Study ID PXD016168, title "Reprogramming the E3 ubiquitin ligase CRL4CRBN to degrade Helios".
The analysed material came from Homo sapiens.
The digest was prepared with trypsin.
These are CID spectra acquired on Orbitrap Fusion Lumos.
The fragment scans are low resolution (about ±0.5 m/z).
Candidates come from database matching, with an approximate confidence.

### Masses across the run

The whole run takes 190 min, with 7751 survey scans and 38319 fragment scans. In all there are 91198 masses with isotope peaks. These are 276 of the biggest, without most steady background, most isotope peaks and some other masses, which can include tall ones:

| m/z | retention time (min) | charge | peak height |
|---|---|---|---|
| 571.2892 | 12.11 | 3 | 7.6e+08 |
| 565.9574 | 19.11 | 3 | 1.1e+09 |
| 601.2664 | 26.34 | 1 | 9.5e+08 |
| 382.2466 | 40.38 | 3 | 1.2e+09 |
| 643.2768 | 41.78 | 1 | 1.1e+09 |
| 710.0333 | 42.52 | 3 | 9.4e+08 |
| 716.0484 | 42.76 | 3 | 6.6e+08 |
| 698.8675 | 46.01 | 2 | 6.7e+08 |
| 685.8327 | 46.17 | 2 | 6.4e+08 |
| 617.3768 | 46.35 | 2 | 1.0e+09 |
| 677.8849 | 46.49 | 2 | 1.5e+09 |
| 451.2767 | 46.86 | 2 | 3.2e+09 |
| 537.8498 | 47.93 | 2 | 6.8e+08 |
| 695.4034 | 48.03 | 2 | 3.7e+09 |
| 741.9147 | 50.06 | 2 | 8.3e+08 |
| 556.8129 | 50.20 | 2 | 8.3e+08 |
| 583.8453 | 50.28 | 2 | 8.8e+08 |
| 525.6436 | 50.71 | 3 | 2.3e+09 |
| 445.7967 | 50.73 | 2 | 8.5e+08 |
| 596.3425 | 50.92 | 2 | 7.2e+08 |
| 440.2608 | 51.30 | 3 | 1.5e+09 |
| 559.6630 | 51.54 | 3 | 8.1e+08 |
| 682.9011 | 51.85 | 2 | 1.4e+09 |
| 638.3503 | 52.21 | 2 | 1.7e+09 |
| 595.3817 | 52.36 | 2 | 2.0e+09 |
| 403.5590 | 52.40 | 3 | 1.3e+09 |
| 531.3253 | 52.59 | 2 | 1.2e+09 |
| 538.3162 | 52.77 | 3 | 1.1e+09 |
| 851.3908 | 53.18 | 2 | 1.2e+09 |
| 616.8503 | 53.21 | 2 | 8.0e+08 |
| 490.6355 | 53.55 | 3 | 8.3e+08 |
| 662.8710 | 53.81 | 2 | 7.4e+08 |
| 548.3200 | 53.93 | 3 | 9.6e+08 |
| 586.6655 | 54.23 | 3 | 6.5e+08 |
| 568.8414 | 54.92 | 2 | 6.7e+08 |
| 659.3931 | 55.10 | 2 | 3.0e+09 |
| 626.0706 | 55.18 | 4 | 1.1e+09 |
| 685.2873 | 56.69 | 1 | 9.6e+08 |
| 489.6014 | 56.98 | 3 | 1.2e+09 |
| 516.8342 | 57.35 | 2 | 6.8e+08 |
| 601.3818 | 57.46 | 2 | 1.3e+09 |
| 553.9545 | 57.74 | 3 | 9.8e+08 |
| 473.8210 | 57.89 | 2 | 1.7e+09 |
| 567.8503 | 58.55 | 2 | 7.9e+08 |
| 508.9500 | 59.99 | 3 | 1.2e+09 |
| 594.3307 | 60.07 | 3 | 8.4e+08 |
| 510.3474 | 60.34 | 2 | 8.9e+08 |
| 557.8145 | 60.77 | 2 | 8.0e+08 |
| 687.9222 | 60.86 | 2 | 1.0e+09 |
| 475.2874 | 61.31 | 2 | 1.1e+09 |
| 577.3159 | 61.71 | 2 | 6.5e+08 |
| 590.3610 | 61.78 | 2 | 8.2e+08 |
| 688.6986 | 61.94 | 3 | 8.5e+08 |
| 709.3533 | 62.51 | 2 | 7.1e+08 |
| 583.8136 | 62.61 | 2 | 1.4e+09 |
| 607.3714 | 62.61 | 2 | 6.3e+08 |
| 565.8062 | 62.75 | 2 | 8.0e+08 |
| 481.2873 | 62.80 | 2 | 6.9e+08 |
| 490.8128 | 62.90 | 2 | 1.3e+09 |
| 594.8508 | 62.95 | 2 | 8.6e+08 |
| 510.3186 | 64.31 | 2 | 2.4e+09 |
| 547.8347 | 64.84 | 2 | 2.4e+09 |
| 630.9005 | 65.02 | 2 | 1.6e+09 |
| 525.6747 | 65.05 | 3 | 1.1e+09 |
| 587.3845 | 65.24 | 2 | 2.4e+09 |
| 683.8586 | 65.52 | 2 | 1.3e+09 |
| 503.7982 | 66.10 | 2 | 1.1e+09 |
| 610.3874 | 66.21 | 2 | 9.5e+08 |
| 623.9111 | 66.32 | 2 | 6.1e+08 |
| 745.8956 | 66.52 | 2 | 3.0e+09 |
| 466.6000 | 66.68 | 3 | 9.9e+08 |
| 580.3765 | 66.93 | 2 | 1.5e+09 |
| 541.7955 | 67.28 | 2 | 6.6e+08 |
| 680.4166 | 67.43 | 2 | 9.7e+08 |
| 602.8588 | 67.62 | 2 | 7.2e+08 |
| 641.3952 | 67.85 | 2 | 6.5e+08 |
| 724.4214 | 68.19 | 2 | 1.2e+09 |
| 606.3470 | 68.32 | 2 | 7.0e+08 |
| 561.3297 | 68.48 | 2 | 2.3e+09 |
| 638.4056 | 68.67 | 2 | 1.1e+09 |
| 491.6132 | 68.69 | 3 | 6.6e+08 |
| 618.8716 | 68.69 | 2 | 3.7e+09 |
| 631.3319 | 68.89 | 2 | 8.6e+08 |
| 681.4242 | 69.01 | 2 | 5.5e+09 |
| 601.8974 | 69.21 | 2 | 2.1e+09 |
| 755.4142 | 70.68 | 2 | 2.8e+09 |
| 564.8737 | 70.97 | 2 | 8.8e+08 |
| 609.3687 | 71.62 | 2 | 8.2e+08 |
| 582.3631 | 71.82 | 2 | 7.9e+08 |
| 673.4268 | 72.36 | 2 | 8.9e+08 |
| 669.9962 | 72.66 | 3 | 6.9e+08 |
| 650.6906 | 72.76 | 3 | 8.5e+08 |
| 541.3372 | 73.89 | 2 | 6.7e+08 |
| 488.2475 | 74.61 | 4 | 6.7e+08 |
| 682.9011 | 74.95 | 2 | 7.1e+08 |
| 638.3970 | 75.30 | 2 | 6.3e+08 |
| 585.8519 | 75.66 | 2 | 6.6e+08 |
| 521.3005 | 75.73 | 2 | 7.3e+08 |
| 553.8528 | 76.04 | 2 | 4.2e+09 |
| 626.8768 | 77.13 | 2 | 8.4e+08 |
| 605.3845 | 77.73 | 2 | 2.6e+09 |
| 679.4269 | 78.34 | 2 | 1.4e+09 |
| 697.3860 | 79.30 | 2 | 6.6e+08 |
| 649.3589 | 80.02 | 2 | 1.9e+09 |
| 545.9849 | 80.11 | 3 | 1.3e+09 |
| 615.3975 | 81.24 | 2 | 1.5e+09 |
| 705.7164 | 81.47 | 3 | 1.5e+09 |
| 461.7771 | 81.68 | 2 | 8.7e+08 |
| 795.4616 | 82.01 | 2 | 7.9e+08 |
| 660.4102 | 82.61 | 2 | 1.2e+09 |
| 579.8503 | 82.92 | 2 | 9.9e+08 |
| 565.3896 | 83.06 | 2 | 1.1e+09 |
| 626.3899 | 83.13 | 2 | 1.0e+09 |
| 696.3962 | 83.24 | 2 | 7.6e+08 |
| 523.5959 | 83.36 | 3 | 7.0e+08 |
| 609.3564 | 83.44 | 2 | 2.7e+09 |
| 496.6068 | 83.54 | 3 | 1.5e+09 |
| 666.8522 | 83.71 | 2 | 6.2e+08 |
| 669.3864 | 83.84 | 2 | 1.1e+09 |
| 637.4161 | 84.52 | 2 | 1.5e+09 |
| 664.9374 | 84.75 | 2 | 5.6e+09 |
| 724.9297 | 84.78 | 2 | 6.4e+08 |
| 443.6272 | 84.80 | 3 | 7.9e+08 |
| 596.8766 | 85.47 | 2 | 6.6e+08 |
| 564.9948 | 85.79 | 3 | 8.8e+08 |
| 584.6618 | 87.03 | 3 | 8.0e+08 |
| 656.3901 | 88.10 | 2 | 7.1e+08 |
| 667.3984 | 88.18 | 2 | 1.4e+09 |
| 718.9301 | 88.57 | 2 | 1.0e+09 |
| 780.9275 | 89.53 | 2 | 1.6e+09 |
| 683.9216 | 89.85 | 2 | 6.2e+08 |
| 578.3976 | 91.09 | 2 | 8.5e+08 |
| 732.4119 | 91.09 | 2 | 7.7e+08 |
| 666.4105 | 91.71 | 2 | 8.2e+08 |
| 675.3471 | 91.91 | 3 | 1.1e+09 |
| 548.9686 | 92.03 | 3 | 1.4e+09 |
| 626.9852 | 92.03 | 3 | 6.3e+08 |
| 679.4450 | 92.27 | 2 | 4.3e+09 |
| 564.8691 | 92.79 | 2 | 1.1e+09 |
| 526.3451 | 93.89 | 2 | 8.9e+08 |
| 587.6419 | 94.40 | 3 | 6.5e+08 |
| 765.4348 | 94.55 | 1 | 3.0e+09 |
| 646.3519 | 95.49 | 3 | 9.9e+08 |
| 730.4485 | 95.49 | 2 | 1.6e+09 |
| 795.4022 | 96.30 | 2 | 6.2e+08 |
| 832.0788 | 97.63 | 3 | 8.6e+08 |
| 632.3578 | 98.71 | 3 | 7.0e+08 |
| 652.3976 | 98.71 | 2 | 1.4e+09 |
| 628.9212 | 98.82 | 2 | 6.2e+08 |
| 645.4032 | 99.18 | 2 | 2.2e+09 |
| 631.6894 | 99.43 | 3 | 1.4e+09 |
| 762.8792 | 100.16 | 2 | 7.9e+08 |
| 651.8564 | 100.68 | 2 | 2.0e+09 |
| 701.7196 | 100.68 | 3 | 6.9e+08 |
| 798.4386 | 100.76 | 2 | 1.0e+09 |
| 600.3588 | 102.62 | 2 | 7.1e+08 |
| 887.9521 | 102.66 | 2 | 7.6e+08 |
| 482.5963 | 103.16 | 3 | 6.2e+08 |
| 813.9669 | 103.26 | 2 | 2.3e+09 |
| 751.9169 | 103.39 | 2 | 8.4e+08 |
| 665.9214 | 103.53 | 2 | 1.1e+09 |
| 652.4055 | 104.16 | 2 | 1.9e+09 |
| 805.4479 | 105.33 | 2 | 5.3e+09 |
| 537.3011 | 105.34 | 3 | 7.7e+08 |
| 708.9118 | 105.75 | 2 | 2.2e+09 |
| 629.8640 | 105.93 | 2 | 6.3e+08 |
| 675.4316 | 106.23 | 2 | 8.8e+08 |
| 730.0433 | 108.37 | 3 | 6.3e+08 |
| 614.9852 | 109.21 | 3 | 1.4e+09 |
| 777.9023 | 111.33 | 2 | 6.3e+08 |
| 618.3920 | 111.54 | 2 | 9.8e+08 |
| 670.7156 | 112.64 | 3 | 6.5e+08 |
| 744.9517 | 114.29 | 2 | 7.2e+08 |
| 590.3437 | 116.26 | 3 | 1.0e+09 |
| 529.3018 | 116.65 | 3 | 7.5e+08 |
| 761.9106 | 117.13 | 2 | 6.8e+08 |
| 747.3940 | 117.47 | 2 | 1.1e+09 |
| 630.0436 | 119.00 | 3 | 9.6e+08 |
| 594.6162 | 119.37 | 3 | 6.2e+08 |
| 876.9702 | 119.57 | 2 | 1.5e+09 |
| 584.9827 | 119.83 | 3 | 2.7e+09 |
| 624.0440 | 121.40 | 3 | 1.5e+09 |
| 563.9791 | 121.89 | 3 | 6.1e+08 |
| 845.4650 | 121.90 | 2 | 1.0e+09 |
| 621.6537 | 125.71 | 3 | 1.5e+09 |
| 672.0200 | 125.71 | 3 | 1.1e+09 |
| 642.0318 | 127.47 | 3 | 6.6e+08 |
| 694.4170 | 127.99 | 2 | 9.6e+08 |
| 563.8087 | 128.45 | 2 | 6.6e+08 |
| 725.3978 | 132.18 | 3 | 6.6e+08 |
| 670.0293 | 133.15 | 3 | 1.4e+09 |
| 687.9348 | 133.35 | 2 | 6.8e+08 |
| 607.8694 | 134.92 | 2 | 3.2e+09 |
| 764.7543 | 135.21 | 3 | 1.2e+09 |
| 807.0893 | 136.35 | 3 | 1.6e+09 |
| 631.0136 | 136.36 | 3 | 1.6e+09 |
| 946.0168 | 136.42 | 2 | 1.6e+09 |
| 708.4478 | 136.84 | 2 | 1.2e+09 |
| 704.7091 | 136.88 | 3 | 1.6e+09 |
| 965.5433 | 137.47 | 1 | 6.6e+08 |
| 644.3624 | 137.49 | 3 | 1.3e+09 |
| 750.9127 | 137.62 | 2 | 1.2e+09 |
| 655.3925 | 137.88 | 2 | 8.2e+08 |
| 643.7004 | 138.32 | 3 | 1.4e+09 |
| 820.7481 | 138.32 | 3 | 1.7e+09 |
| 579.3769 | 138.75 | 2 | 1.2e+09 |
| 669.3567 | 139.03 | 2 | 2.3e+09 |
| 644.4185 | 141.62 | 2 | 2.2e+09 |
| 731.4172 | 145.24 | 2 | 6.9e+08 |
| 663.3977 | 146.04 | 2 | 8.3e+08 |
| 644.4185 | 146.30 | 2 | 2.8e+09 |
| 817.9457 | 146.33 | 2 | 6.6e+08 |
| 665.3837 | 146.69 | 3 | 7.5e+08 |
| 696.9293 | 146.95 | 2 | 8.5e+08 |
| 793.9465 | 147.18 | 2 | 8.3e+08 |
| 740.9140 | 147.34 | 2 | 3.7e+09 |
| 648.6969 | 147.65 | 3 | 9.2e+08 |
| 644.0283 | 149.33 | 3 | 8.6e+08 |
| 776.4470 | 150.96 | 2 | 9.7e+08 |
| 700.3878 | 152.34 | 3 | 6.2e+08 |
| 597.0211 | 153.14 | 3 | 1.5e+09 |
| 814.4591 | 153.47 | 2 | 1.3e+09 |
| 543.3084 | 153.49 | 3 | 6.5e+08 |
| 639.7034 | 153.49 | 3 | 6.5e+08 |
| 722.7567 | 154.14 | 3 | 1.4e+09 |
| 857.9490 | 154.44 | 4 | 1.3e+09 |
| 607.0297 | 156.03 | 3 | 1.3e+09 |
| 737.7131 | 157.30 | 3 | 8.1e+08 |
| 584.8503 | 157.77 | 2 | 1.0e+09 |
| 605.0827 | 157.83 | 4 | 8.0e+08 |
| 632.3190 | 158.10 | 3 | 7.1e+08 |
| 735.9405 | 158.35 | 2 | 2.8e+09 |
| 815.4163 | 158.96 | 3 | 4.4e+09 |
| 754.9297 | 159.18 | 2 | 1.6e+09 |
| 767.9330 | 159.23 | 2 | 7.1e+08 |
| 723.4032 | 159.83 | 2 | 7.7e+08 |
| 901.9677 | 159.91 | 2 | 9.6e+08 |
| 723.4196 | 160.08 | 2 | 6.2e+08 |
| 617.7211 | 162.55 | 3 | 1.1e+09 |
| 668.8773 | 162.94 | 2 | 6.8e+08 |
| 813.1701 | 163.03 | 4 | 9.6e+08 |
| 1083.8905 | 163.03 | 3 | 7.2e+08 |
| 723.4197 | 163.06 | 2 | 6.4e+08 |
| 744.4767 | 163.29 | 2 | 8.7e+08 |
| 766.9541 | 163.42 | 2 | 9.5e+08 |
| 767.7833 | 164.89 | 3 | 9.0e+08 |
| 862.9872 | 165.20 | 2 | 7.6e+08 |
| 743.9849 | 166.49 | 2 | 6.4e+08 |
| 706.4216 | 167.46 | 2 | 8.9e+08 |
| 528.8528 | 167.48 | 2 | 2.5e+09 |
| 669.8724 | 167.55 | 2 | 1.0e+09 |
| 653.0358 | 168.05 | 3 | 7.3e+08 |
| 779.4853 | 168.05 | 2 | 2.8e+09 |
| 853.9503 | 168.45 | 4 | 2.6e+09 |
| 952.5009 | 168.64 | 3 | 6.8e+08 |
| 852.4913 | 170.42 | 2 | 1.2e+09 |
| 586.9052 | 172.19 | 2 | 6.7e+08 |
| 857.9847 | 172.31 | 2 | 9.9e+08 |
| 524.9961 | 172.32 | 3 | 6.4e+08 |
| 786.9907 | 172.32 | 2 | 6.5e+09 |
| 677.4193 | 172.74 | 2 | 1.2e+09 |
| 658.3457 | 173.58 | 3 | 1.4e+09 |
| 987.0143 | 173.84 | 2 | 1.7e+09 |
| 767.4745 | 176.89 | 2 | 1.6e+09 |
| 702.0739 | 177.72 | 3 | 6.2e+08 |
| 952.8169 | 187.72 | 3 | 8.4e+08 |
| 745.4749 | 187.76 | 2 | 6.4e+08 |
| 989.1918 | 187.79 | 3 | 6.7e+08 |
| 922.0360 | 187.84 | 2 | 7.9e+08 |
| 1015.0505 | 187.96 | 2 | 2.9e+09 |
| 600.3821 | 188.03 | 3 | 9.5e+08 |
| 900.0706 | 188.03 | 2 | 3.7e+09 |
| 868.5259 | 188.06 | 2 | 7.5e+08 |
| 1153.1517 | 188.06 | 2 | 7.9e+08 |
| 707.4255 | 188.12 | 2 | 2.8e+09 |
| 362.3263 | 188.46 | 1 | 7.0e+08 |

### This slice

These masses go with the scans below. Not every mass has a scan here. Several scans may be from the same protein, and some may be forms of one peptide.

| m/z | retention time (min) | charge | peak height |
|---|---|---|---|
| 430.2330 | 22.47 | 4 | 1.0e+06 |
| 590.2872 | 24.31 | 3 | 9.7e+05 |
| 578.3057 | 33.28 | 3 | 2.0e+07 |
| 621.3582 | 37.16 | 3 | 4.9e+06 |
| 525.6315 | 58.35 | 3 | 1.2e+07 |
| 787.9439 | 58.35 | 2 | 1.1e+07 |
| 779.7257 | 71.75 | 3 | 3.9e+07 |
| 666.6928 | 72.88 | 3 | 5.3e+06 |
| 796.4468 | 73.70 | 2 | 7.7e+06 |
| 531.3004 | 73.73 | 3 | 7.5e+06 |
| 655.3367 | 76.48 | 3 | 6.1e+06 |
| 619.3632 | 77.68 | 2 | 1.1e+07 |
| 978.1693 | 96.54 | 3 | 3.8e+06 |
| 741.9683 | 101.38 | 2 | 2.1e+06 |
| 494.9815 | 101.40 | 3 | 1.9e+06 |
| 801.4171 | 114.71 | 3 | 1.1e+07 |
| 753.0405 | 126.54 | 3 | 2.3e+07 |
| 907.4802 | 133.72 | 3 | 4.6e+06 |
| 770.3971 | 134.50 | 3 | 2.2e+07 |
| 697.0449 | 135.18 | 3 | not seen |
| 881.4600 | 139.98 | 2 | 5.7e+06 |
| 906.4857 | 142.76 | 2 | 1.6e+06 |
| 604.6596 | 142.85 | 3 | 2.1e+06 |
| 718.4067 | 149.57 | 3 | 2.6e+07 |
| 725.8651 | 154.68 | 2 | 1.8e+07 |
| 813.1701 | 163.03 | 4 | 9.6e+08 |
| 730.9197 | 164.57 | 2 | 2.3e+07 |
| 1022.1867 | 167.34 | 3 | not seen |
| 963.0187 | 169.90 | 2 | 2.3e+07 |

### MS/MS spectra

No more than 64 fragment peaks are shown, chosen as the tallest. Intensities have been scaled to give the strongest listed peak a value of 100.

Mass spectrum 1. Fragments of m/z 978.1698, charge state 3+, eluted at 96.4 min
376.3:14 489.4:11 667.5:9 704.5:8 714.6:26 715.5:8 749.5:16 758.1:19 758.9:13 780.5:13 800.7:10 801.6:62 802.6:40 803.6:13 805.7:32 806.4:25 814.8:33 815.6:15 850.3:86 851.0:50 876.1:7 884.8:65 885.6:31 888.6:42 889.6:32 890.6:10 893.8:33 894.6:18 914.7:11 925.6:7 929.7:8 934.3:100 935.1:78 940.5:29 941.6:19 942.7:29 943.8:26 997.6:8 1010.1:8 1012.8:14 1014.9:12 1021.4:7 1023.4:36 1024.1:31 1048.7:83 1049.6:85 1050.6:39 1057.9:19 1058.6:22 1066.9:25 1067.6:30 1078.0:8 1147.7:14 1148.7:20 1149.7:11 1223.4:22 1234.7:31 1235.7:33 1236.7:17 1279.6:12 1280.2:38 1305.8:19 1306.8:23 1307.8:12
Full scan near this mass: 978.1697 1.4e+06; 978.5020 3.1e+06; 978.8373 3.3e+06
Identified fragments:
- 850.3: b14++
- 1048.7: y7+
- 801.6: y5+
- 888.6: y6+
- 802.6: y5+ 13C
- 1023.4: b17++
- 814.8: b13++
- 893.8: b15++
- 805.7: b13-H2O++
- 1234.7: y9+
- 940.5: b6+
- 714.6: b11++
- 1305.8: y10+
- 941.6: b6+ 13C
- 758.1: b12++
- 376.3: y1+
- 1147.7: y8+
- 780.5: b5+
- 489.4: y2+
- 667.5: b4+
- 704.5: y4+
Top candidate: (+229.16)-SVNHLC(+57.02)PTSSDSLASVC(+57.02)SPSQLK(+229.16)
Estimated confidence: 99%
Lower-ranked matches: none

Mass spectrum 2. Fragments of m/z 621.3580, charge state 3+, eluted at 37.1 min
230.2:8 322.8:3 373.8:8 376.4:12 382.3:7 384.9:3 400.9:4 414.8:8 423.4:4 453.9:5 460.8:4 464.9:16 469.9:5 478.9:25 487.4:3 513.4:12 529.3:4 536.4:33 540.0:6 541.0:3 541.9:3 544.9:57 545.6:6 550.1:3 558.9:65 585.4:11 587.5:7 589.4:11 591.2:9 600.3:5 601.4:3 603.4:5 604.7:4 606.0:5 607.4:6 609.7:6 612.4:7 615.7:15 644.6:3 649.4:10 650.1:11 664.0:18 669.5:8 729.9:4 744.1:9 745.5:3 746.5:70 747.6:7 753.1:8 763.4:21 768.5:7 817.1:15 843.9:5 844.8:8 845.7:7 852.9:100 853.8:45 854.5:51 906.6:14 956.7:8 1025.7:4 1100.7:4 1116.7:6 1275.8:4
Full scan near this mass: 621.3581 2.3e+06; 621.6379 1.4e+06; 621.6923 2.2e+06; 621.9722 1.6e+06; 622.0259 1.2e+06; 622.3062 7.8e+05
Identified fragments:
- 746.5: y4+
- 558.9: b6++
- 536.4: y2+
- 478.9: b5++
- 664.0: b8++
- 615.7: prec-H2O+++
- 906.6: y5+
- 376.4: y1+
- 649.4: y3+
- 744.1: b9++
- 956.7: b5+
- 373.8: y4++
- 414.8: b4++
- 587.5: b1+
- 747.6: y4+ 13C
- 1116.7: b6+
- 607.4: b7++
- 453.9: y5++
- 469.9: b5-H2O++
- 1275.8: y9+
- 644.6: b2+
- 322.8: b2++
Top candidate: (+229.16)-K(+229.16)GPSQC(+57.02)PLC(+57.02)K(+229.16)
Estimated confidence: 99%
Lower-ranked matches: none

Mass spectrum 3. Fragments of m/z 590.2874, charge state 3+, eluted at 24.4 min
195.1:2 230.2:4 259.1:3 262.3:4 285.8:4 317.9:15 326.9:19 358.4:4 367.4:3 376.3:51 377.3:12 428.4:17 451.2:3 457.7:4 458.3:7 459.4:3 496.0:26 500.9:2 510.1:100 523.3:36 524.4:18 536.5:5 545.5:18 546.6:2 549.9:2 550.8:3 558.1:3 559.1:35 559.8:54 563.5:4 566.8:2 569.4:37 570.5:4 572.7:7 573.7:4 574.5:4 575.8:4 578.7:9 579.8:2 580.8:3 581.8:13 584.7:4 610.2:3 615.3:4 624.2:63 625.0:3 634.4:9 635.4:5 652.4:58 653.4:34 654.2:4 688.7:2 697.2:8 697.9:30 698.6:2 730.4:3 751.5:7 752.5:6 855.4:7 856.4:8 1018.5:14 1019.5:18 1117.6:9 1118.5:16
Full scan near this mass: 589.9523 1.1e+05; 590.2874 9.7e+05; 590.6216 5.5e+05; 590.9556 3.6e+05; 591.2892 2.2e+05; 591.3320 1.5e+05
Identified fragments:
- 510.1: b6++
- 624.2: b8++
- 652.4: y3+
- 376.3: y1+
- 523.3: y2+
- 559.1: b7++
- 326.9: y3++
- 428.4: b5++
- 1018.5: b6+
- 377.3: y1+ 13C
- 1117.6: b7+
- 634.4: y3-H2O+
- 697.2: b9++
- 751.5: y4+
- 855.4: b5+
- 457.7: y5++
- 262.3: y2++
Top candidate: (+229.16)-HDEEDYVEM(+15.99)K(+229.16)
Estimated confidence: 99%
Lower-ranked matches: none

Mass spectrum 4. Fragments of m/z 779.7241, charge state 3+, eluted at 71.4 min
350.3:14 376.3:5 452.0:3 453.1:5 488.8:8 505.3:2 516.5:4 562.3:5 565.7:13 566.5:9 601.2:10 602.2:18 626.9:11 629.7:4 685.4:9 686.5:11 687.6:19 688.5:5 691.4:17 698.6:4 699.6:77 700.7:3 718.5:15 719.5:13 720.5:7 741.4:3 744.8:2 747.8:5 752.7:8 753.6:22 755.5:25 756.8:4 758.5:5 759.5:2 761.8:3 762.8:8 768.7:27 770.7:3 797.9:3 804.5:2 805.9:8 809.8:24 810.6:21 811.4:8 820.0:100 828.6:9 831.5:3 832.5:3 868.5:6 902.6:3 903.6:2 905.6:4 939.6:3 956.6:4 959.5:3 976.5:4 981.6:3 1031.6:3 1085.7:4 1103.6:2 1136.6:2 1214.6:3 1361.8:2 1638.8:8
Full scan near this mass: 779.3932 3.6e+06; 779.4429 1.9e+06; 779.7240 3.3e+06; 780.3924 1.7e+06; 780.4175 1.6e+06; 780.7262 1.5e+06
Identified fragments:
- 820.0: b11++
- 699.6: y4+
- 768.7: b4+
- 755.5: b10++
- 691.4: b9++
- 350.3: y4++
- 626.9: b8++
- 828.6: y5+
- 1638.8: b11+
- 488.8: b6++
- 868.5: b12++
- 376.3: y1+
- 905.6: b5+
- 956.6: y6+
- 1085.7: y7+
- 976.5: b6+
- 700.7: y4+ 13C
- 959.5: b6-NH3+
- 939.6: y6-NH3+
- 1214.6: y8+
- 1361.8: y9+
- 505.3: y2+
Top candidate: (+229.16)-FYNNHAFEEQEPPEK(+229.16)
Estimated confidence: 99%
Lower-ranked matches: none

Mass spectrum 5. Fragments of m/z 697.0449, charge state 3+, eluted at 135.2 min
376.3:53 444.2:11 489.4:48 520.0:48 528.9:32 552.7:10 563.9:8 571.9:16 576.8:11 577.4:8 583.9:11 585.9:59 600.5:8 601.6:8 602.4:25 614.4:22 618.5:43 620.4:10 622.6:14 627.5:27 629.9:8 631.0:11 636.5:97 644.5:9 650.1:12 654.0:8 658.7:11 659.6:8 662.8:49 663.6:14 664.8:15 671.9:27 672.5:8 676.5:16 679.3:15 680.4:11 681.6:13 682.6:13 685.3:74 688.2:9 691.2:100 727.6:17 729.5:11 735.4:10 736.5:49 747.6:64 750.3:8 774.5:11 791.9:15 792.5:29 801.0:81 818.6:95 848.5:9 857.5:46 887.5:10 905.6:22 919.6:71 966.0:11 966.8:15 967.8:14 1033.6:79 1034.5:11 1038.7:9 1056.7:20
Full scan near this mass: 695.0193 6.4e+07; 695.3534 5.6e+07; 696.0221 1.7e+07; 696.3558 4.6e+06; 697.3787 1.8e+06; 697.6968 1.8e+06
Identified fragments:
- 691.2: prec-H2O+++
- 636.5: b9++
- 818.6: y5+
- 801.0: y12++ or b12++
- 1033.6: b7+
- 919.6: y6+
- 747.6: y4+
- 585.9: b8++
- 376.3: y1+
- 736.5: b11++
- 489.4: y2+
- 857.5: b13++
- 618.5: y3+
- 528.9: y7++
- 792.5: b5+
- 627.5: b9-H2O++
- 671.9: b10++
- 602.4: b3-H2O+
- 905.6: b6+
- 1056.7: y7+
- 729.5: y4-H2O+
- 774.5: b5-H2O+
- 1034.5: b7+ 13C
- 887.5: b6-H2O+
- 620.4: b3+
- 600.5: y3-H2O+
Top candidate: (+229.16)-C(+57.02)VMATLQHTAEEIK(+229.16)
Estimated confidence: 99%
Lower-ranked matches: none

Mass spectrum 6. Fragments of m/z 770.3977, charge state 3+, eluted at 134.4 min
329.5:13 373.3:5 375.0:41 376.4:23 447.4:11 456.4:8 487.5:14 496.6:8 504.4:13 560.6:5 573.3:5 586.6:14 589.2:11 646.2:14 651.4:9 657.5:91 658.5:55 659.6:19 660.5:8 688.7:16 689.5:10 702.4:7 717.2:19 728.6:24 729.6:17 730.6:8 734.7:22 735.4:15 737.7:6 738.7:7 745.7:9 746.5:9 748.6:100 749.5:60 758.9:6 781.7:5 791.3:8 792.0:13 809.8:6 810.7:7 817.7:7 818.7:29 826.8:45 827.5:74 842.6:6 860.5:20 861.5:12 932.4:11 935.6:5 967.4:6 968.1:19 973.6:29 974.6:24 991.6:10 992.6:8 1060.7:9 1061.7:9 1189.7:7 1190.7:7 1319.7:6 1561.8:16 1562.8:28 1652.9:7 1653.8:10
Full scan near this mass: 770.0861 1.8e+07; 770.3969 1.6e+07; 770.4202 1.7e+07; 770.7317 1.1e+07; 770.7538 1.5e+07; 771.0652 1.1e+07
Identified fragments:
- 748.6: y4+
- 749.5: y4+ 13C
- 375.0: y4++
- 973.6: b7+
- 818.7: y13++
- 376.4: y1+
- 860.5: b6+
- 717.2: b12++
- 1561.8: b13+
- 688.7: b11++
- 586.6: b9-H2O++
- 504.4: y2+
- 861.5: b6+ 13C
- 991.6: y7+
- 1060.7: b8+
- 496.6: y7++
- 1189.7: b9+
- 842.6: b6-H2O+
- 1319.7: y10-NH3+
- 967.4: b16++
- 781.7: b13++
- 573.3: b3+
Top candidate: (+229.16)-PMDTSVLSEEGGEPFQK(+229.16)
Estimated confidence: 99%
Lower-ranked matches: none

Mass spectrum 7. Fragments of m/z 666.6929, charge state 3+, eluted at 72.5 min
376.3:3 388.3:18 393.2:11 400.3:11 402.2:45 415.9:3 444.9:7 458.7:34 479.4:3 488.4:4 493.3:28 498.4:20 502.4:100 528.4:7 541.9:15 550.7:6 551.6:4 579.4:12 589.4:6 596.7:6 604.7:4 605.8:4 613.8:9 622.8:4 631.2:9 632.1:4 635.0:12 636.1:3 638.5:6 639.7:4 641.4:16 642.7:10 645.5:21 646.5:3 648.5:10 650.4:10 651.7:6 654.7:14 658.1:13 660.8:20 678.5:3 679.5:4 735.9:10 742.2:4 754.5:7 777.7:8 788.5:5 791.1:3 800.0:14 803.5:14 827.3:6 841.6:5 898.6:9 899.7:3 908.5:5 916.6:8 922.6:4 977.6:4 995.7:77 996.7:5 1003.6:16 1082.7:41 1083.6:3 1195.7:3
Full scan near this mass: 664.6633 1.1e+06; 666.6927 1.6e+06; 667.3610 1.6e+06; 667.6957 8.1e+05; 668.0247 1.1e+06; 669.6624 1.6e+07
Identified fragments:
- 502.4: b7++
- 995.7: y9+
- 402.2: b5++
- 1082.7: y10+
- 458.7: b6++
- 498.4: y9++
- 660.8: prec-H2O+++
- 1003.6: b7+
- 641.4: y5+
- 541.9: y10++ or b8-H2O++
- 803.5: b5+
- 800.0: b13++
- 658.1: y12-H2O++
- 579.4: b3+ or b9++
- 400.3: y3+
- 648.5: b4-H2O+
- 735.9: b12++
- 898.6: y8+
- 613.8: b10-H2O++
- 916.6: b6+
- 754.5: y6+
- 528.4: y4+
- 638.5: a4+
- 841.6: y7+
- 996.7: y9+ 13C
- 977.6: y9-H2O+
- 679.5: b11++
- 1083.6: y10+ 13C
- 1195.7: y11+
- 899.7: y8+ 13C
Top candidate: (+229.16)-DYASHLSPGSIIQPQR
Estimated confidence: 99%
Lower-ranked matches: none

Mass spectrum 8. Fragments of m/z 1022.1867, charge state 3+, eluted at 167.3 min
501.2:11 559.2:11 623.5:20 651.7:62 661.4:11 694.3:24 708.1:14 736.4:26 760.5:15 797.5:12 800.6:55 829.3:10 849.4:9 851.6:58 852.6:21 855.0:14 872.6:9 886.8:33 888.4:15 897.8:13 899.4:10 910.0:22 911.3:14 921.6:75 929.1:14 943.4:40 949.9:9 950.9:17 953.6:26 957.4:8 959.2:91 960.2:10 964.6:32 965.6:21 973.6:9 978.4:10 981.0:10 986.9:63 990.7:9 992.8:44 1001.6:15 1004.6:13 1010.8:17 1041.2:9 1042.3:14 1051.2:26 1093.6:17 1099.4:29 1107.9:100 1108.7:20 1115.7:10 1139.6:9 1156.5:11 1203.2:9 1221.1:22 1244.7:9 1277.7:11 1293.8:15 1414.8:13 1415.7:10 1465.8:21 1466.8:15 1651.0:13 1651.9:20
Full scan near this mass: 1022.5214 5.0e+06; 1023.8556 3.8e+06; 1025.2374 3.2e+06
Identified fragments: -
Top candidate: unidentified

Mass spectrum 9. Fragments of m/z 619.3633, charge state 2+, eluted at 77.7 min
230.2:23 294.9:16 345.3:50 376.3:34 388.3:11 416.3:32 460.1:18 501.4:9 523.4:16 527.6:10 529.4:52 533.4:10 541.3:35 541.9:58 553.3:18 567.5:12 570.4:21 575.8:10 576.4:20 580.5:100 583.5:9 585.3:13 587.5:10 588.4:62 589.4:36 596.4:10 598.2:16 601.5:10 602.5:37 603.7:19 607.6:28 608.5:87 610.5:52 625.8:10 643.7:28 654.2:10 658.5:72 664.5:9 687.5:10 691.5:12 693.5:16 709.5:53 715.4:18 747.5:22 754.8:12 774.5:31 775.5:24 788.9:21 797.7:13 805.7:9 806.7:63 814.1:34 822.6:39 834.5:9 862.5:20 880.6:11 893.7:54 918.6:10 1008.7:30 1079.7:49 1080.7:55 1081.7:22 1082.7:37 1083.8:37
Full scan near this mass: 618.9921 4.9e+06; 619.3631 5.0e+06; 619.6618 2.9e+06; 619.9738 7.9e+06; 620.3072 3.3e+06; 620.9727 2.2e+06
Identified fragments:
- 893.7: y6+
- 709.5: y4+
- 529.4: b3+
- 610.5: prec-H2O++
- 345.3: b1+
- 376.3: y1+
- 862.5: b6+
- 715.4: b5+
- 523.4: y2+
- 691.5: y4-H2O+
- 687.5: a5+
- 834.5: a6+
- 501.4: a3+
Top candidate: (+229.16)-DIAGEFK(+229.16)
Estimated confidence: 50%
Lower-ranked matches: (+229.16)-AEVEGFK(+229.16) [10%]
More than one sequence is compatible with the scan.

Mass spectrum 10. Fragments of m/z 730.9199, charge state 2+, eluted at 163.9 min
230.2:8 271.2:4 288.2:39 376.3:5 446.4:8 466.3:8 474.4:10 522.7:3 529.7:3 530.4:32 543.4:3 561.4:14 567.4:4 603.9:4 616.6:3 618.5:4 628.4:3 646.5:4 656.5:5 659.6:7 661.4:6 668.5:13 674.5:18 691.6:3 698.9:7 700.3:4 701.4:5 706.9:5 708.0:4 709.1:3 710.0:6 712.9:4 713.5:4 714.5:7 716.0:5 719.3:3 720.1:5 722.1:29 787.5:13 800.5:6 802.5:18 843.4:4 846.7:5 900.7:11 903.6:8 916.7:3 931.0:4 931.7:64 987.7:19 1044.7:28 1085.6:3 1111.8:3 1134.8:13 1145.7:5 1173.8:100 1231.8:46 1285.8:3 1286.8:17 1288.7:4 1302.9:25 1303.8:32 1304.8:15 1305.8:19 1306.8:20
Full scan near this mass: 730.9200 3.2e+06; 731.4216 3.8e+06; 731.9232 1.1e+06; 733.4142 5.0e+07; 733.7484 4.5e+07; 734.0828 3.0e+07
Identified fragments:
- 1173.8: b8+
- 931.7: b6+
- 288.2: y2+
- 530.4: y4+
- 722.1: prec-H2O++
- 1044.7: b7+
- 987.7: y8+
- 674.5: b4+
- 802.5: b5+
- 1286.8: b9+
- 561.4: b3+
- 1134.8: y9+
- 787.5: y6+
- 900.7: y7+
- 474.4: b2+
- 903.6: a6+
- 446.4: a2+
- 659.6: y5+
- 656.5: b4-H2O+
- 271.2: y2-NH3+
- 646.5: a4+
- 543.4: b3-H2O+
Top candidate: (+229.16)-PFSIQELELR
Estimated confidence: 99%
Lower-ranked matches: none

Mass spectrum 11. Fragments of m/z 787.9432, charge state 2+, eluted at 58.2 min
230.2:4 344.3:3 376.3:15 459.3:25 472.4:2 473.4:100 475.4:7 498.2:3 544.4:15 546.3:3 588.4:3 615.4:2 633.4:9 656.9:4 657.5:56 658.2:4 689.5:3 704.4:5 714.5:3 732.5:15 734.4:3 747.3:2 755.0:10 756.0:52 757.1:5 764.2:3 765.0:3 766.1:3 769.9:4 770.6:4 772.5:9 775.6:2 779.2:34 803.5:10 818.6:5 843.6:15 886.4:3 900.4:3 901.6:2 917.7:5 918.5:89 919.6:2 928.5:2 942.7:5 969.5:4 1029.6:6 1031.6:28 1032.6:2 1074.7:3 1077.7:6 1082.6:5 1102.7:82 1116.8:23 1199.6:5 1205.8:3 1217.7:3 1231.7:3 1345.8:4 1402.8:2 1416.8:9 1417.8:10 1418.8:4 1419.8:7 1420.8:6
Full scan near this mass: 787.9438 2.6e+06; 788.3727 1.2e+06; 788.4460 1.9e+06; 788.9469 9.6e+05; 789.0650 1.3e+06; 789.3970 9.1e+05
Identified fragments:
- 473.4: y2+
- 918.5: b7+
- 1102.7: b9+
- 657.5: y4+
- 779.2: prec-H2O++
- 1031.6: b8+
- 459.3: b2+
- 1116.8: y9+
- 843.6: y6+
- 376.3: y1+
- 732.5: b5+
- 544.4: y3+
- 803.5: b6+
- 633.4: b4+
- 772.5: y5+
- 1029.6: y8+
- 1199.6: b10+
- 942.7: y7+
- 704.4: a5+
- 344.3: b1+
- 546.3: b3+
- 714.5: b5-H2O+
- 1231.7: y10+
- 900.4: b7-H2O+
- 1074.7: a9+
- 615.4: b4-H2O+
- 1032.6: b8+ 13C
- 919.6: b7+ 13C
Top candidate: (+229.16)-NDSSVADLAPK(+229.16)
Estimated confidence: 99%
Lower-ranked matches: none

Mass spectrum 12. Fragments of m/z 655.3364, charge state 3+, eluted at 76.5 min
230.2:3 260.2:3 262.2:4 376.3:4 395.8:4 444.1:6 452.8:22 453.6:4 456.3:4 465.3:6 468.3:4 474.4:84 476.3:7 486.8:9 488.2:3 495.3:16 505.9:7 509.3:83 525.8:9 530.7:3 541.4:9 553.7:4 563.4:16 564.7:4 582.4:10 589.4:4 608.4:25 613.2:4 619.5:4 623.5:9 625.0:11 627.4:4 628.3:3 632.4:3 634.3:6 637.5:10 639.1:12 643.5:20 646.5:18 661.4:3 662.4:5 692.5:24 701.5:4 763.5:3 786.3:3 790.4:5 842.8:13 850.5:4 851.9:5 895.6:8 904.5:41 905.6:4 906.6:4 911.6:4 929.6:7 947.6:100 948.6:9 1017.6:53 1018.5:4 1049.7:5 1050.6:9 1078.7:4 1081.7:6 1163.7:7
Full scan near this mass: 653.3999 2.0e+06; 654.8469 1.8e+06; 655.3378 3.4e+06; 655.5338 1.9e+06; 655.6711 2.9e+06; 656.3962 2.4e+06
Identified fragments:
- 947.6: y9+
- 474.4: y9++
- 509.3: b7++
- 1017.6: b7+
- 904.5: b6+
- 692.5: b11-H2O++
- 452.8: b6++
- 563.4: y5+
- 948.6: y9+ 13C
- 895.6: b15++
- 476.3: y4+
- 662.4: y6+
- 790.4: b5+
- 905.6: b6+ 13C
- 850.5: y8+
- 262.2: y2+
- 1018.5: b7+ 13C
- 661.4: b4+
- 763.5: y7+
Top candidate: (+229.16)-EMGNENIPSTVSTISR
Estimated confidence: 99%
Lower-ranked matches: none

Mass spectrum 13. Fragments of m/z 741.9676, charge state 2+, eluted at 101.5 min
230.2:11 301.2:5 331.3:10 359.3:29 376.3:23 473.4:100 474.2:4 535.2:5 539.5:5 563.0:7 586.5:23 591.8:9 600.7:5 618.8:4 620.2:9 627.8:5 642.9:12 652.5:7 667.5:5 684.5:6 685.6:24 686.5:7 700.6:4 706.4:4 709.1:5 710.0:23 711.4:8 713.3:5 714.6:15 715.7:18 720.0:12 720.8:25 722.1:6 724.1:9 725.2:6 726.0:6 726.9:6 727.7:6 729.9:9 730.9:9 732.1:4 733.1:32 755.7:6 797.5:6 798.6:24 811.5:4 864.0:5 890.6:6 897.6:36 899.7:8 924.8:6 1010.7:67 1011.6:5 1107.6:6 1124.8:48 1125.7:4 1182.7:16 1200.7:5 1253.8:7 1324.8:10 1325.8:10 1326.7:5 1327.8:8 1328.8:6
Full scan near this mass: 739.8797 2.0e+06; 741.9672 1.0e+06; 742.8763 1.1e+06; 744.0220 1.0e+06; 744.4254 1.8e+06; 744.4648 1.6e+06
Identified fragments:
- 473.4: y2+
- 1010.7: b7+
- 1124.8: y8+
- 897.6: b6+
- 733.1: prec-H2O++
- 359.3: b1+
- 685.6: y4+
- 798.6: y5+
- 376.3: y1+
- 586.5: y3+
- 331.3: a1+
- 899.7: y6+
- 563.0: y8++
- 686.5: y4+ 13C
- 1011.6: b7+ 13C
- 667.5: b4-H2O+
- 474.2: y2+ 13C
- 1125.7: y8+ 13C
Top candidate: (+229.16)-EPQTLVIPK(+229.16)
Estimated confidence: 99%
Lower-ranked matches: none

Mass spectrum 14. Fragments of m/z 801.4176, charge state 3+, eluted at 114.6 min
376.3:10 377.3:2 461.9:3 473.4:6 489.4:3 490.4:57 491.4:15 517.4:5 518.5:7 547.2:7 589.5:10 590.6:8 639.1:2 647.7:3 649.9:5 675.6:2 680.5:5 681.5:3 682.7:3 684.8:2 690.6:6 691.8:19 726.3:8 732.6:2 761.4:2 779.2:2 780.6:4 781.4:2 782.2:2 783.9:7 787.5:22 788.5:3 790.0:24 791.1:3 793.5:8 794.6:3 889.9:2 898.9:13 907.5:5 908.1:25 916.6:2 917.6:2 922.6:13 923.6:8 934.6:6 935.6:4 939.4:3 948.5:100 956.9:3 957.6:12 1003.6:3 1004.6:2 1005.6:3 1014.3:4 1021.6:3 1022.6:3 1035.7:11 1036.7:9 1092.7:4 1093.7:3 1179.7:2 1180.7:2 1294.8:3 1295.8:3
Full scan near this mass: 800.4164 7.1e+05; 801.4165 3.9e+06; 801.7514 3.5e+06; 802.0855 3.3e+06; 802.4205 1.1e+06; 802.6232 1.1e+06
Identified fragments:
- 490.4: y2+
- 787.5: y5-H2O+
- 691.8: b11++
- 491.4: y2+ 13C
- 922.6: b6+
- 1035.7: b7+
- 589.5: y3+
- 376.3: y1+
- 793.5: b5+
- 923.6: b6+ 13C
- 690.6: y4+
- 934.6: y6+
- 473.4: y2-NH3+
- 517.4: b3+
- 680.5: b4+
- 935.6: y6+ 13C
- 1092.7: b8+
- 794.6: b5+ 13C
- 1003.6: y7-H2O+
- 489.4: a3+
- 1294.8: b10+
- 1021.6: y7+
- 1179.7: b9+
- 377.3: y1+ 13C
Top candidate: (+229.16)-TSVYIELGSDSSEDTVNK(+229.16)
Estimated confidence: 99%
Lower-ranked matches: none

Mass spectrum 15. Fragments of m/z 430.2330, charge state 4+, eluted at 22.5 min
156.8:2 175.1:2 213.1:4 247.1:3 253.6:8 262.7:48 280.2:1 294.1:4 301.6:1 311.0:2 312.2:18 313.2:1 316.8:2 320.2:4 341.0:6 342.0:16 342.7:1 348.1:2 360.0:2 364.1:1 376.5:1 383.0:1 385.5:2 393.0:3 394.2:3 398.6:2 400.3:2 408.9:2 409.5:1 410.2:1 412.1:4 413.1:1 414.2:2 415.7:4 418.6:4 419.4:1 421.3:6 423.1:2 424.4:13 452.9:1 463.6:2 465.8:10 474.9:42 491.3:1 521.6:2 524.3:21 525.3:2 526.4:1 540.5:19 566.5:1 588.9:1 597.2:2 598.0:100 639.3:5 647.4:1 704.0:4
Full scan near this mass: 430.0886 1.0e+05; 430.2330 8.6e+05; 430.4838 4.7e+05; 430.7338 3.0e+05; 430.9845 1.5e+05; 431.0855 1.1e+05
Identified fragments:
- 598.0: b6++
- 262.7: y4++
- 474.9: b4++
- 524.3: y4+
- 540.5: b5++
- 312.2: y2+
- 424.4: b3++
- 465.8: b4-H2O++
- 639.3: y5+
- 320.2: y5++
- 704.0: b8++
- 525.3: y4+ 13C
- 175.1: y1+
Top candidate: (+229.16)-K(+229.16)PYTMDPDHR
Estimated confidence: 99%
Lower-ranked matches: none

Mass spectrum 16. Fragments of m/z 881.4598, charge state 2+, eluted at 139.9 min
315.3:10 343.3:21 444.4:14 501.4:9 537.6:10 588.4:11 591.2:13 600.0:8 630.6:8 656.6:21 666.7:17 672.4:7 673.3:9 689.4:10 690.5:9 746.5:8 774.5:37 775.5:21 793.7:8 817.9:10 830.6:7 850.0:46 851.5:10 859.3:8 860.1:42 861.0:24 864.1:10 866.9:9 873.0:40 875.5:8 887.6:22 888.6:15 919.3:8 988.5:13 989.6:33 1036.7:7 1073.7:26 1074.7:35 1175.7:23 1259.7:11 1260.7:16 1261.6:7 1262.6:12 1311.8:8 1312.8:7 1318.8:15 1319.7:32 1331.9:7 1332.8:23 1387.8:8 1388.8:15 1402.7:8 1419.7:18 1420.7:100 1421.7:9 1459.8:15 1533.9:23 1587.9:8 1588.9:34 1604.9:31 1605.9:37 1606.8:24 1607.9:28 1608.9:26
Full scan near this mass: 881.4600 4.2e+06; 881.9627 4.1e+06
Identified fragments:
- 774.5: b6+
- 1073.7: b8+
- 887.6: b7+
- 775.5: b6+ 13C
- 343.3: b1+
- 1419.7: y12+
- 888.6: b7+ 13C
- 1318.8: y11+
- 444.4: b2+
- 988.5: y7+
- 588.4: b4+
- 1259.7: b9+
- 689.4: y5+
- 315.3: a1+
- 501.4: b3+
- 1387.8: b10+
- 1587.9: b12+
- 875.5: y6+
- 746.5: a6+
- 1402.7: y12-NH3+
- 672.4: y5-NH3+
Top candidate: (+229.16)-LTGSGELWWQAER
Estimated confidence: 99%
Lower-ranked matches: none

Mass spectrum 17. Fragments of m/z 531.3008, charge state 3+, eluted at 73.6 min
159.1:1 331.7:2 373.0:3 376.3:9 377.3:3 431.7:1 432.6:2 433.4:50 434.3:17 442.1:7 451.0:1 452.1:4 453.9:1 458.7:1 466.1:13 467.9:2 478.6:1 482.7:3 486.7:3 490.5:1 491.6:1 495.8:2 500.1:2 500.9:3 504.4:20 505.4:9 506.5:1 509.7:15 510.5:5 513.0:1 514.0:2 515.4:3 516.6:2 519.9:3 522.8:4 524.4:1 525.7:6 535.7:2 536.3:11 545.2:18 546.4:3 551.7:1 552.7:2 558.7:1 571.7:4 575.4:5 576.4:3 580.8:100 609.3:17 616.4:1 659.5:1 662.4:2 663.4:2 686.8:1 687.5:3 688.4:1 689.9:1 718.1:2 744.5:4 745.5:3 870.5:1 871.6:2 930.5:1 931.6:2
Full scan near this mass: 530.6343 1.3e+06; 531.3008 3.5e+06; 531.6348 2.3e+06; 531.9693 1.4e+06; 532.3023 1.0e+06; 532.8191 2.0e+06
Identified fragments:
- 580.8: b10++
- 433.4: y2+
- 504.4: y3+
- 545.2: b9++
- 609.3: b11++
- 434.3: y2+ 13C
- 509.7: b8++
- 466.1: b7++
- 376.3: y1+
- 505.4: y3+ 13C
- 575.4: y4+
- 744.5: b6+
- 373.0: b6++
- 515.4: b3+
- 377.3: y1+ 13C
- 687.5: b5+
- 576.4: y4+ 13C
- 662.4: y5+
- 688.4: b5+ 13C
Top candidate: (+229.16)-VDATAGWSAAGK(+229.16)
Estimated confidence: 99%
Lower-ranked matches: none

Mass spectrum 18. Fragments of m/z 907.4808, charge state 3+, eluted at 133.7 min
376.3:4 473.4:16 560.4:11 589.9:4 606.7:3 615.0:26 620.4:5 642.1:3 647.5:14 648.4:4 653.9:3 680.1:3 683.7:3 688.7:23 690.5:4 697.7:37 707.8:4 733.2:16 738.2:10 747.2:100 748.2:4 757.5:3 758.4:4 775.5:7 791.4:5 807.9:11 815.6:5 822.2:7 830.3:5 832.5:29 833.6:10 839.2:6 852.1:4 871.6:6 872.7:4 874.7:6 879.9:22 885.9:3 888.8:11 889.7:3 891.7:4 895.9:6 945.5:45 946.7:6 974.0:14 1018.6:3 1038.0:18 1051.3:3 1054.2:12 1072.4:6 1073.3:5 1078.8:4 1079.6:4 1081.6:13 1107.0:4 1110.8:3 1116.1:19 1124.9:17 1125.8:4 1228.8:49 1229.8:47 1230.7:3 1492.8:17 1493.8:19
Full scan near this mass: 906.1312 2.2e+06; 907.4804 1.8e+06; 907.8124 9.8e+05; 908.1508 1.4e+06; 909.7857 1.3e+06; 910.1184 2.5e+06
Identified fragments:
- 747.2: b10++
- 1228.8: y10+
- 1229.8: y10+ 13C
- 945.5: y7+
- 697.7: b9++
- 832.5: y6+
- 615.0: y10++
- 1493.8: b10+ 13C
- 1038.0: b16++
- 1124.9: b18++
- 1492.8: b10+
- 473.4: y2+
- 647.5: y4+
- 560.4: y3+
- 888.8: b13++
- 833.6: y6+ 13C
- 775.5: y5+
- 871.6: b5+
- 946.7: y7+ 13C
- 620.4: b3+
- 815.6: y6-NH3+
- 852.1: y14++
- 648.4: y4+ 13C
- 872.7: b5+ 13C
- 589.9: b7++
- 376.3: y1+
- 1018.6: b6+
- 1051.3: y17++
Top candidate: (+229.16)-NYLHNFC(+57.02)SQVPSVLGQSSPK(+229.16)
Estimated confidence: 99%
Lower-ranked matches: none

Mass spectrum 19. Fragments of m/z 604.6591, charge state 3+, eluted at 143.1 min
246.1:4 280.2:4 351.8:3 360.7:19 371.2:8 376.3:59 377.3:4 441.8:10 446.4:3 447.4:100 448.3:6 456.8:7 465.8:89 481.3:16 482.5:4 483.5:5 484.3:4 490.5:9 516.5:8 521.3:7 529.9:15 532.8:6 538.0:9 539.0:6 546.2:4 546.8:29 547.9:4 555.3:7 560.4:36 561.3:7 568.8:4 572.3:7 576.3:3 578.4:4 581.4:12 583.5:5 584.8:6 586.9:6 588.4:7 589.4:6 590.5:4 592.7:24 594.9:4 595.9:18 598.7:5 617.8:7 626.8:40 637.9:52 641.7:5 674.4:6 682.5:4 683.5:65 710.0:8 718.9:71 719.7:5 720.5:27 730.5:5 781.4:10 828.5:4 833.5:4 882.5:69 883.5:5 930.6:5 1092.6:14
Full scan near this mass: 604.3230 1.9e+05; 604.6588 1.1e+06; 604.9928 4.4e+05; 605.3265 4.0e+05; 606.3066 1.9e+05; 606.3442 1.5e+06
Identified fragments:
- 447.4: y2+
- 465.8: y6++
- 718.9: b10++
- 882.5: b5+
- 683.5: b9++
- 376.3: y1+
- 626.8: b8++
- 560.4: y3+
- 546.8: b7++
- 720.5: y4+
- 360.7: y4++
- 481.3: b6-H2O++
- 1092.6: b7+
- 441.8: b5++
- 781.4: b4+
- 490.5: b6++
- 538.0: b7-H2O++
- 516.5: y7++
- 521.3: b2+
- 561.3: y3+ 13C
- 674.4: b9-H2O++
- 448.3: y2+ 13C
- 883.5: b5+ 13C
- 930.6: y6+
- 833.5: y5+
- 377.3: y1+ 13C
Top candidate: (+229.16)-C(+57.02)MPYTPIC(+57.02)IAK(+229.16)
Estimated confidence: 99%
Lower-ranked matches: none

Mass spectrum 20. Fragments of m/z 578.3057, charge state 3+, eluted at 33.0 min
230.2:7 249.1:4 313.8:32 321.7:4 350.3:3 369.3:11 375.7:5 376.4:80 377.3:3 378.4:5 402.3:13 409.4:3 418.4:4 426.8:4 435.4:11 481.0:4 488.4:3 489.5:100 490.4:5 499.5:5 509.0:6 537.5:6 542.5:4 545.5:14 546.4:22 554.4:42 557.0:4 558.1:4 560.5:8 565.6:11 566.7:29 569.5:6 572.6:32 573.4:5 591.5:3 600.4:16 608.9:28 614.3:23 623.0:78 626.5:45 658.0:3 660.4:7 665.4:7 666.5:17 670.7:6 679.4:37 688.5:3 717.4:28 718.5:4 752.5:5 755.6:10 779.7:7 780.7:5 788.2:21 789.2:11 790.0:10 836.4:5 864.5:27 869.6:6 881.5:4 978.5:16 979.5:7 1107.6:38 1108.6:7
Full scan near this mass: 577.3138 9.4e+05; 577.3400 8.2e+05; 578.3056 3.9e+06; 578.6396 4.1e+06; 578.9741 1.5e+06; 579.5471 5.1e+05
Identified fragments:
- 489.5: y2+
- 376.4: y1+
- 623.0: b10++
- 626.5: y3+
- 554.4: b9++
- 1107.6: b9+
- 679.4: b11++
- 313.8: y3++
- 572.6: prec-H2O+++
- 717.4: b6+
- 864.5: b7+
- 666.5: y10++
- 978.5: b8+
- 545.5: b9-H2O++ or a4+
- 402.3: b2+
- 435.4: y5++
- 755.6: y4+
- 660.4: b5+
- 1108.6: b9+ 13C
- 979.5: b8+ 13C
- 869.6: y5+
- 509.0: y6++
- 537.5: y7++
- 490.4: y2+ 13C
- 378.4: y4++
- 718.5: b6+ 13C
- 350.3: b6-H2O++
- 377.3: y1+ 13C
Top candidate: (+229.16)-GDGNSGFNEHLK(+229.16)
Estimated confidence: 99%
Lower-ranked matches: none

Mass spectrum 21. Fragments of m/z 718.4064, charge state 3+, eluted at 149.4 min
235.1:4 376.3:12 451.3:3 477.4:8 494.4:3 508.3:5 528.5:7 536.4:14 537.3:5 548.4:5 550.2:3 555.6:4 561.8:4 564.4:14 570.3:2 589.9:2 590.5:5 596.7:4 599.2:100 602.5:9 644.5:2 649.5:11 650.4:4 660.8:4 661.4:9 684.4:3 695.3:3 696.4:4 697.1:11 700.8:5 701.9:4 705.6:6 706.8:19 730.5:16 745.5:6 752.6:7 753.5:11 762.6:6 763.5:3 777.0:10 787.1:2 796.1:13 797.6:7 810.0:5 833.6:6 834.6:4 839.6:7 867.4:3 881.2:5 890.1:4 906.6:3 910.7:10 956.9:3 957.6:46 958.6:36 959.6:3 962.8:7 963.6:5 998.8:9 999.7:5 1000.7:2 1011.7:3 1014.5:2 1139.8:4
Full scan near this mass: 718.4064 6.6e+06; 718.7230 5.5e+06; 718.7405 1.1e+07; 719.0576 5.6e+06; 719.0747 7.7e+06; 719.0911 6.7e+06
Identified fragments:
- 599.2: y8++
- 957.6: b7+
- 958.6: b7+ 13C
- 536.4: y2+
- 376.3: y1+
- 649.5: y3+
- 833.6: y5+
- 762.6: y4+
- 745.5: y4-NH3+
- 537.3: y2+ 13C
- 650.4: y3+ 13C
- 834.6: y5+ 13C
- 763.5: y4+ 13C
Top candidate: (+229.16)-IDLLASDPHEALIC(+57.02)K(+229.16)
Estimated confidence: 99%
Lower-ranked matches: none

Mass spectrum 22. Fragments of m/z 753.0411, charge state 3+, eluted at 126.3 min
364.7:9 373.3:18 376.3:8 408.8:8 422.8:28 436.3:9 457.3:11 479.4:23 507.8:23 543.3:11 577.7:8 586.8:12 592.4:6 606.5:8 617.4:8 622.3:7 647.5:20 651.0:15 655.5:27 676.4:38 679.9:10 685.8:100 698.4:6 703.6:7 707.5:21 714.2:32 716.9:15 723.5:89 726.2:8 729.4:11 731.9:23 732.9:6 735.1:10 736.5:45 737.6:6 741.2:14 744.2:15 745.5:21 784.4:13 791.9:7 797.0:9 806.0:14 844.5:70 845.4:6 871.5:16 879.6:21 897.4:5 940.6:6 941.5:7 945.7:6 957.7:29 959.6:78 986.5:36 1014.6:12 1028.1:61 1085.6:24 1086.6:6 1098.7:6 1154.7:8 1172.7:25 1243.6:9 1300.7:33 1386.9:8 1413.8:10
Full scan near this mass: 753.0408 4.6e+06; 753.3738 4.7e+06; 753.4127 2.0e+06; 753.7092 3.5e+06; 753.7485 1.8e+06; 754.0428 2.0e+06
Identified fragments:
- 844.5: b7+
- 1300.7: y10+
- 957.7: b8+
- 422.8: b7++
- 1172.7: y8+
- 1085.6: b10+
- 479.4: b8++
- 507.8: b9++
- 707.5: y11++
- 651.0: y10++
- 1014.6: b9+
- 586.8: y8++
- 543.3: b10++
- 457.3: b4-NH3+
- 1413.8: y11+
- 1243.6: y9+
- 1154.7: y8-H2O+
- 376.3: y1+
- 606.5: b12-H2O++
- 622.3: y9++
- 941.5: b17++
- 1086.6: b10+ 13C
- 845.4: b7+ 13C
- 940.6: b8-NH3+
- 1098.7: y7-NH3+
Top candidate: (+42.01)-M(+15.99)NVALQELGAGSNM(+15.99)VEYK(+229.16)
Estimated confidence: 90%
Lower-ranked matches: none

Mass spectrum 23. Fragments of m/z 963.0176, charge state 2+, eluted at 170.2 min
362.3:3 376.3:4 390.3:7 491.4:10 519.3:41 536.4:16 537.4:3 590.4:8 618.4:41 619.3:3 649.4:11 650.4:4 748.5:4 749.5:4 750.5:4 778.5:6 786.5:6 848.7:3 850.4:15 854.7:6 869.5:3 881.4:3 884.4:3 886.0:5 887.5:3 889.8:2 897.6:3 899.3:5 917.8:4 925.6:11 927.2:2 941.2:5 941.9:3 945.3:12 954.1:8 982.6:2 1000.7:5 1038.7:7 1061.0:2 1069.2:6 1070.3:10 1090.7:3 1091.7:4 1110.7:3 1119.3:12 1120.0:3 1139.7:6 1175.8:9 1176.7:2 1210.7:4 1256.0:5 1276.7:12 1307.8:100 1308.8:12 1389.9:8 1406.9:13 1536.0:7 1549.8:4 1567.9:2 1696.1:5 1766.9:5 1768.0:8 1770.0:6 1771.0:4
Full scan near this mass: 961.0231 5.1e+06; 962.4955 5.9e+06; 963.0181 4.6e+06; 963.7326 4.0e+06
Identified fragments:
- 1307.8: y9+
- 519.3: b2+
- 618.4: b3+
- 536.4: y2+
- 1406.9: y10+
- 1276.7: b9+
- 1308.8: y9+ 13C
- 925.6: y5+
- 649.4: y3+
- 491.4: a2+
- 590.4: a3+
- 954.1: prec-H2O++
- 390.3: b1+
- 1038.7: y6+
- 1536.0: y11+
- 1139.7: y7+
- 778.5: y4+
- 786.5: b5+
- 1000.7: b7+
- 1549.8: b11+
- 1210.7: y8+
- 650.4: y3+ 13C
- 376.3: y1+
- 619.3: b3+ 13C
- 869.5: b6-H2O+
- 362.3: a1+
- 887.5: b6+
- 537.4: y2+ 13C
- 982.6: b7-H2O+
Top candidate: (+229.16)-C(+57.02)EVPATLFEIC(+57.02)K(+229.16)
Estimated confidence: 99%
Lower-ranked matches: none

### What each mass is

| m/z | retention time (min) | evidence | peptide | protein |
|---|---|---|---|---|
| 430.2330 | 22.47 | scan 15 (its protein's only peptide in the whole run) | (+229.16)-K(+229.16)PYTMDPDHR | AP3B1 (rests on one peptide) |
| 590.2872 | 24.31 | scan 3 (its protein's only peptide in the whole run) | (+229.16)-HDEEDYVEM(+15.99)K(+229.16) | SUDS3 (rests on one peptide) |
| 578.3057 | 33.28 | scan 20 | (+229.16)-GDGNSGFNEHLK(+229.16) | TP53BP1 |
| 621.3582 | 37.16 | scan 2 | (+229.16)-K(+229.16)GPSQC(+57.02)PLC(+57.02)K(+229.16) | BRCA1 |
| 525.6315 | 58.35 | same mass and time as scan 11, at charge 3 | (+229.16)-NDSSVADLAPK(+229.16) | SSH2 |
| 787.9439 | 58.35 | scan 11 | (+229.16)-NDSSVADLAPK(+229.16) | SSH2 |
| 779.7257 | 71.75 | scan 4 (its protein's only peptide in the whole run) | (+229.16)-FYNNHAFEEQEPPEK(+229.16) | SPA17 (rests on one peptide) |
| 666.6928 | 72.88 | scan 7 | (+229.16)-DYASHLSPGSIIQPQR | NCOR2 |
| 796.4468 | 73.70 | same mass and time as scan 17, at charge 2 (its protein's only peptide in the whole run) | (+229.16)-VDATAGWSAAGK(+229.16) | CPSF1 (rests on one peptide) |
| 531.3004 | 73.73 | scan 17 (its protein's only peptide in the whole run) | (+229.16)-VDATAGWSAAGK(+229.16) | CPSF1 (rests on one peptide) |
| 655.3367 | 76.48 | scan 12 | (+229.16)-EMGNENIPSTVSTISR | BRCA1 |
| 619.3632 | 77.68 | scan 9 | (+229.16)-DIAGEFK(+229.16) (uncertain) | - |
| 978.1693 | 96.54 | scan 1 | (+229.16)-SVNHLC(+57.02)PTSSDSLASVC(+57.02)SPSQLK(+229.16) | ZFYVE9 |
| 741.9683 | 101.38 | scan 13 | (+229.16)-EPQTLVIPK(+229.16) | PRKRIP1 |
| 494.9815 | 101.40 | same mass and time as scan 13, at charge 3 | (+229.16)-EPQTLVIPK(+229.16) | PRKRIP1 |
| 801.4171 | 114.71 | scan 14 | (+229.16)-TSVYIELGSDSSEDTVNK(+229.16) | BRCA1 |
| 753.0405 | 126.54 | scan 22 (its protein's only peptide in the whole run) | (+42.01)-M(+15.99)NVALQELGAGSNM(+15.99)VEYK(+229.16) | ECE2 (rests on one peptide) |
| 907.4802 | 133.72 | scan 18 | (+229.16)-NYLHNFC(+57.02)SQVPSVLGQSSPK(+229.16) | ZFYVE9 |
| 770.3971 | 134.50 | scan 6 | (+229.16)-PMDTSVLSEEGGEPFQK(+229.16) | TP53BP1 |
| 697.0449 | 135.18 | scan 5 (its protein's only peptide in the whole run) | (+229.16)-C(+57.02)VMATLQHTAEEIK(+229.16) | EXOC2 (rests on one peptide) |
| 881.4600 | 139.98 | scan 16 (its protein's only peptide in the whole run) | (+229.16)-LTGSGELWWQAER | CD4 (rests on one peptide) |
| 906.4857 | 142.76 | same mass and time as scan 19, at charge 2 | (+229.16)-C(+57.02)MPYTPIC(+57.02)IAK(+229.16) | XPNPEP1 |
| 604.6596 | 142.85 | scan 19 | (+229.16)-C(+57.02)MPYTPIC(+57.02)IAK(+229.16) | XPNPEP1 |
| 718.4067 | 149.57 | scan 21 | (+229.16)-IDLLASDPHEALIC(+57.02)K(+229.16) | BRCA1 |
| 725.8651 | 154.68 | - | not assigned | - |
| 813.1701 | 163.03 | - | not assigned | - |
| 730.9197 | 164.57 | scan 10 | (+229.16)-PFSIQELELR | NCOR2 |
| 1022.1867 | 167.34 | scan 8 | not assigned | - |
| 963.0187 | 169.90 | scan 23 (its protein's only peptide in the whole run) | (+229.16)-C(+57.02)EVPATLFEIC(+57.02)K(+229.16) | GEMIN4 (rests on one peptide) |

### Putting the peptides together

- Scans 1 and 18: 2 peptides of Zinc finger FYVE domain-containing protein 9 (ZFYVE9, O95405). These scans cover residues 225-247 and 545-564 of its 1425 residues.
- Scans 2, 12, 14 and 21: 4 peptides of Breast cancer type 1 susceptibility protein (BRCA1, P38398). These scans cover residues 56-65, 176-193, 429-443 and 1013-1028 of its 1863 residues.
- Scans 6 and 20: 2 peptides of TP53-binding protein 1 (TP53BP1, Q12888). These scans cover residues 74-85 and 391-407 of its 1972 residues.
- Scans 7 and 10: 2 peptides of Nuclear receptor corepressor 2 (NCOR2, Q9Y618). These scans cover residues 48-63 and 2027-2036 of its 2514 residues.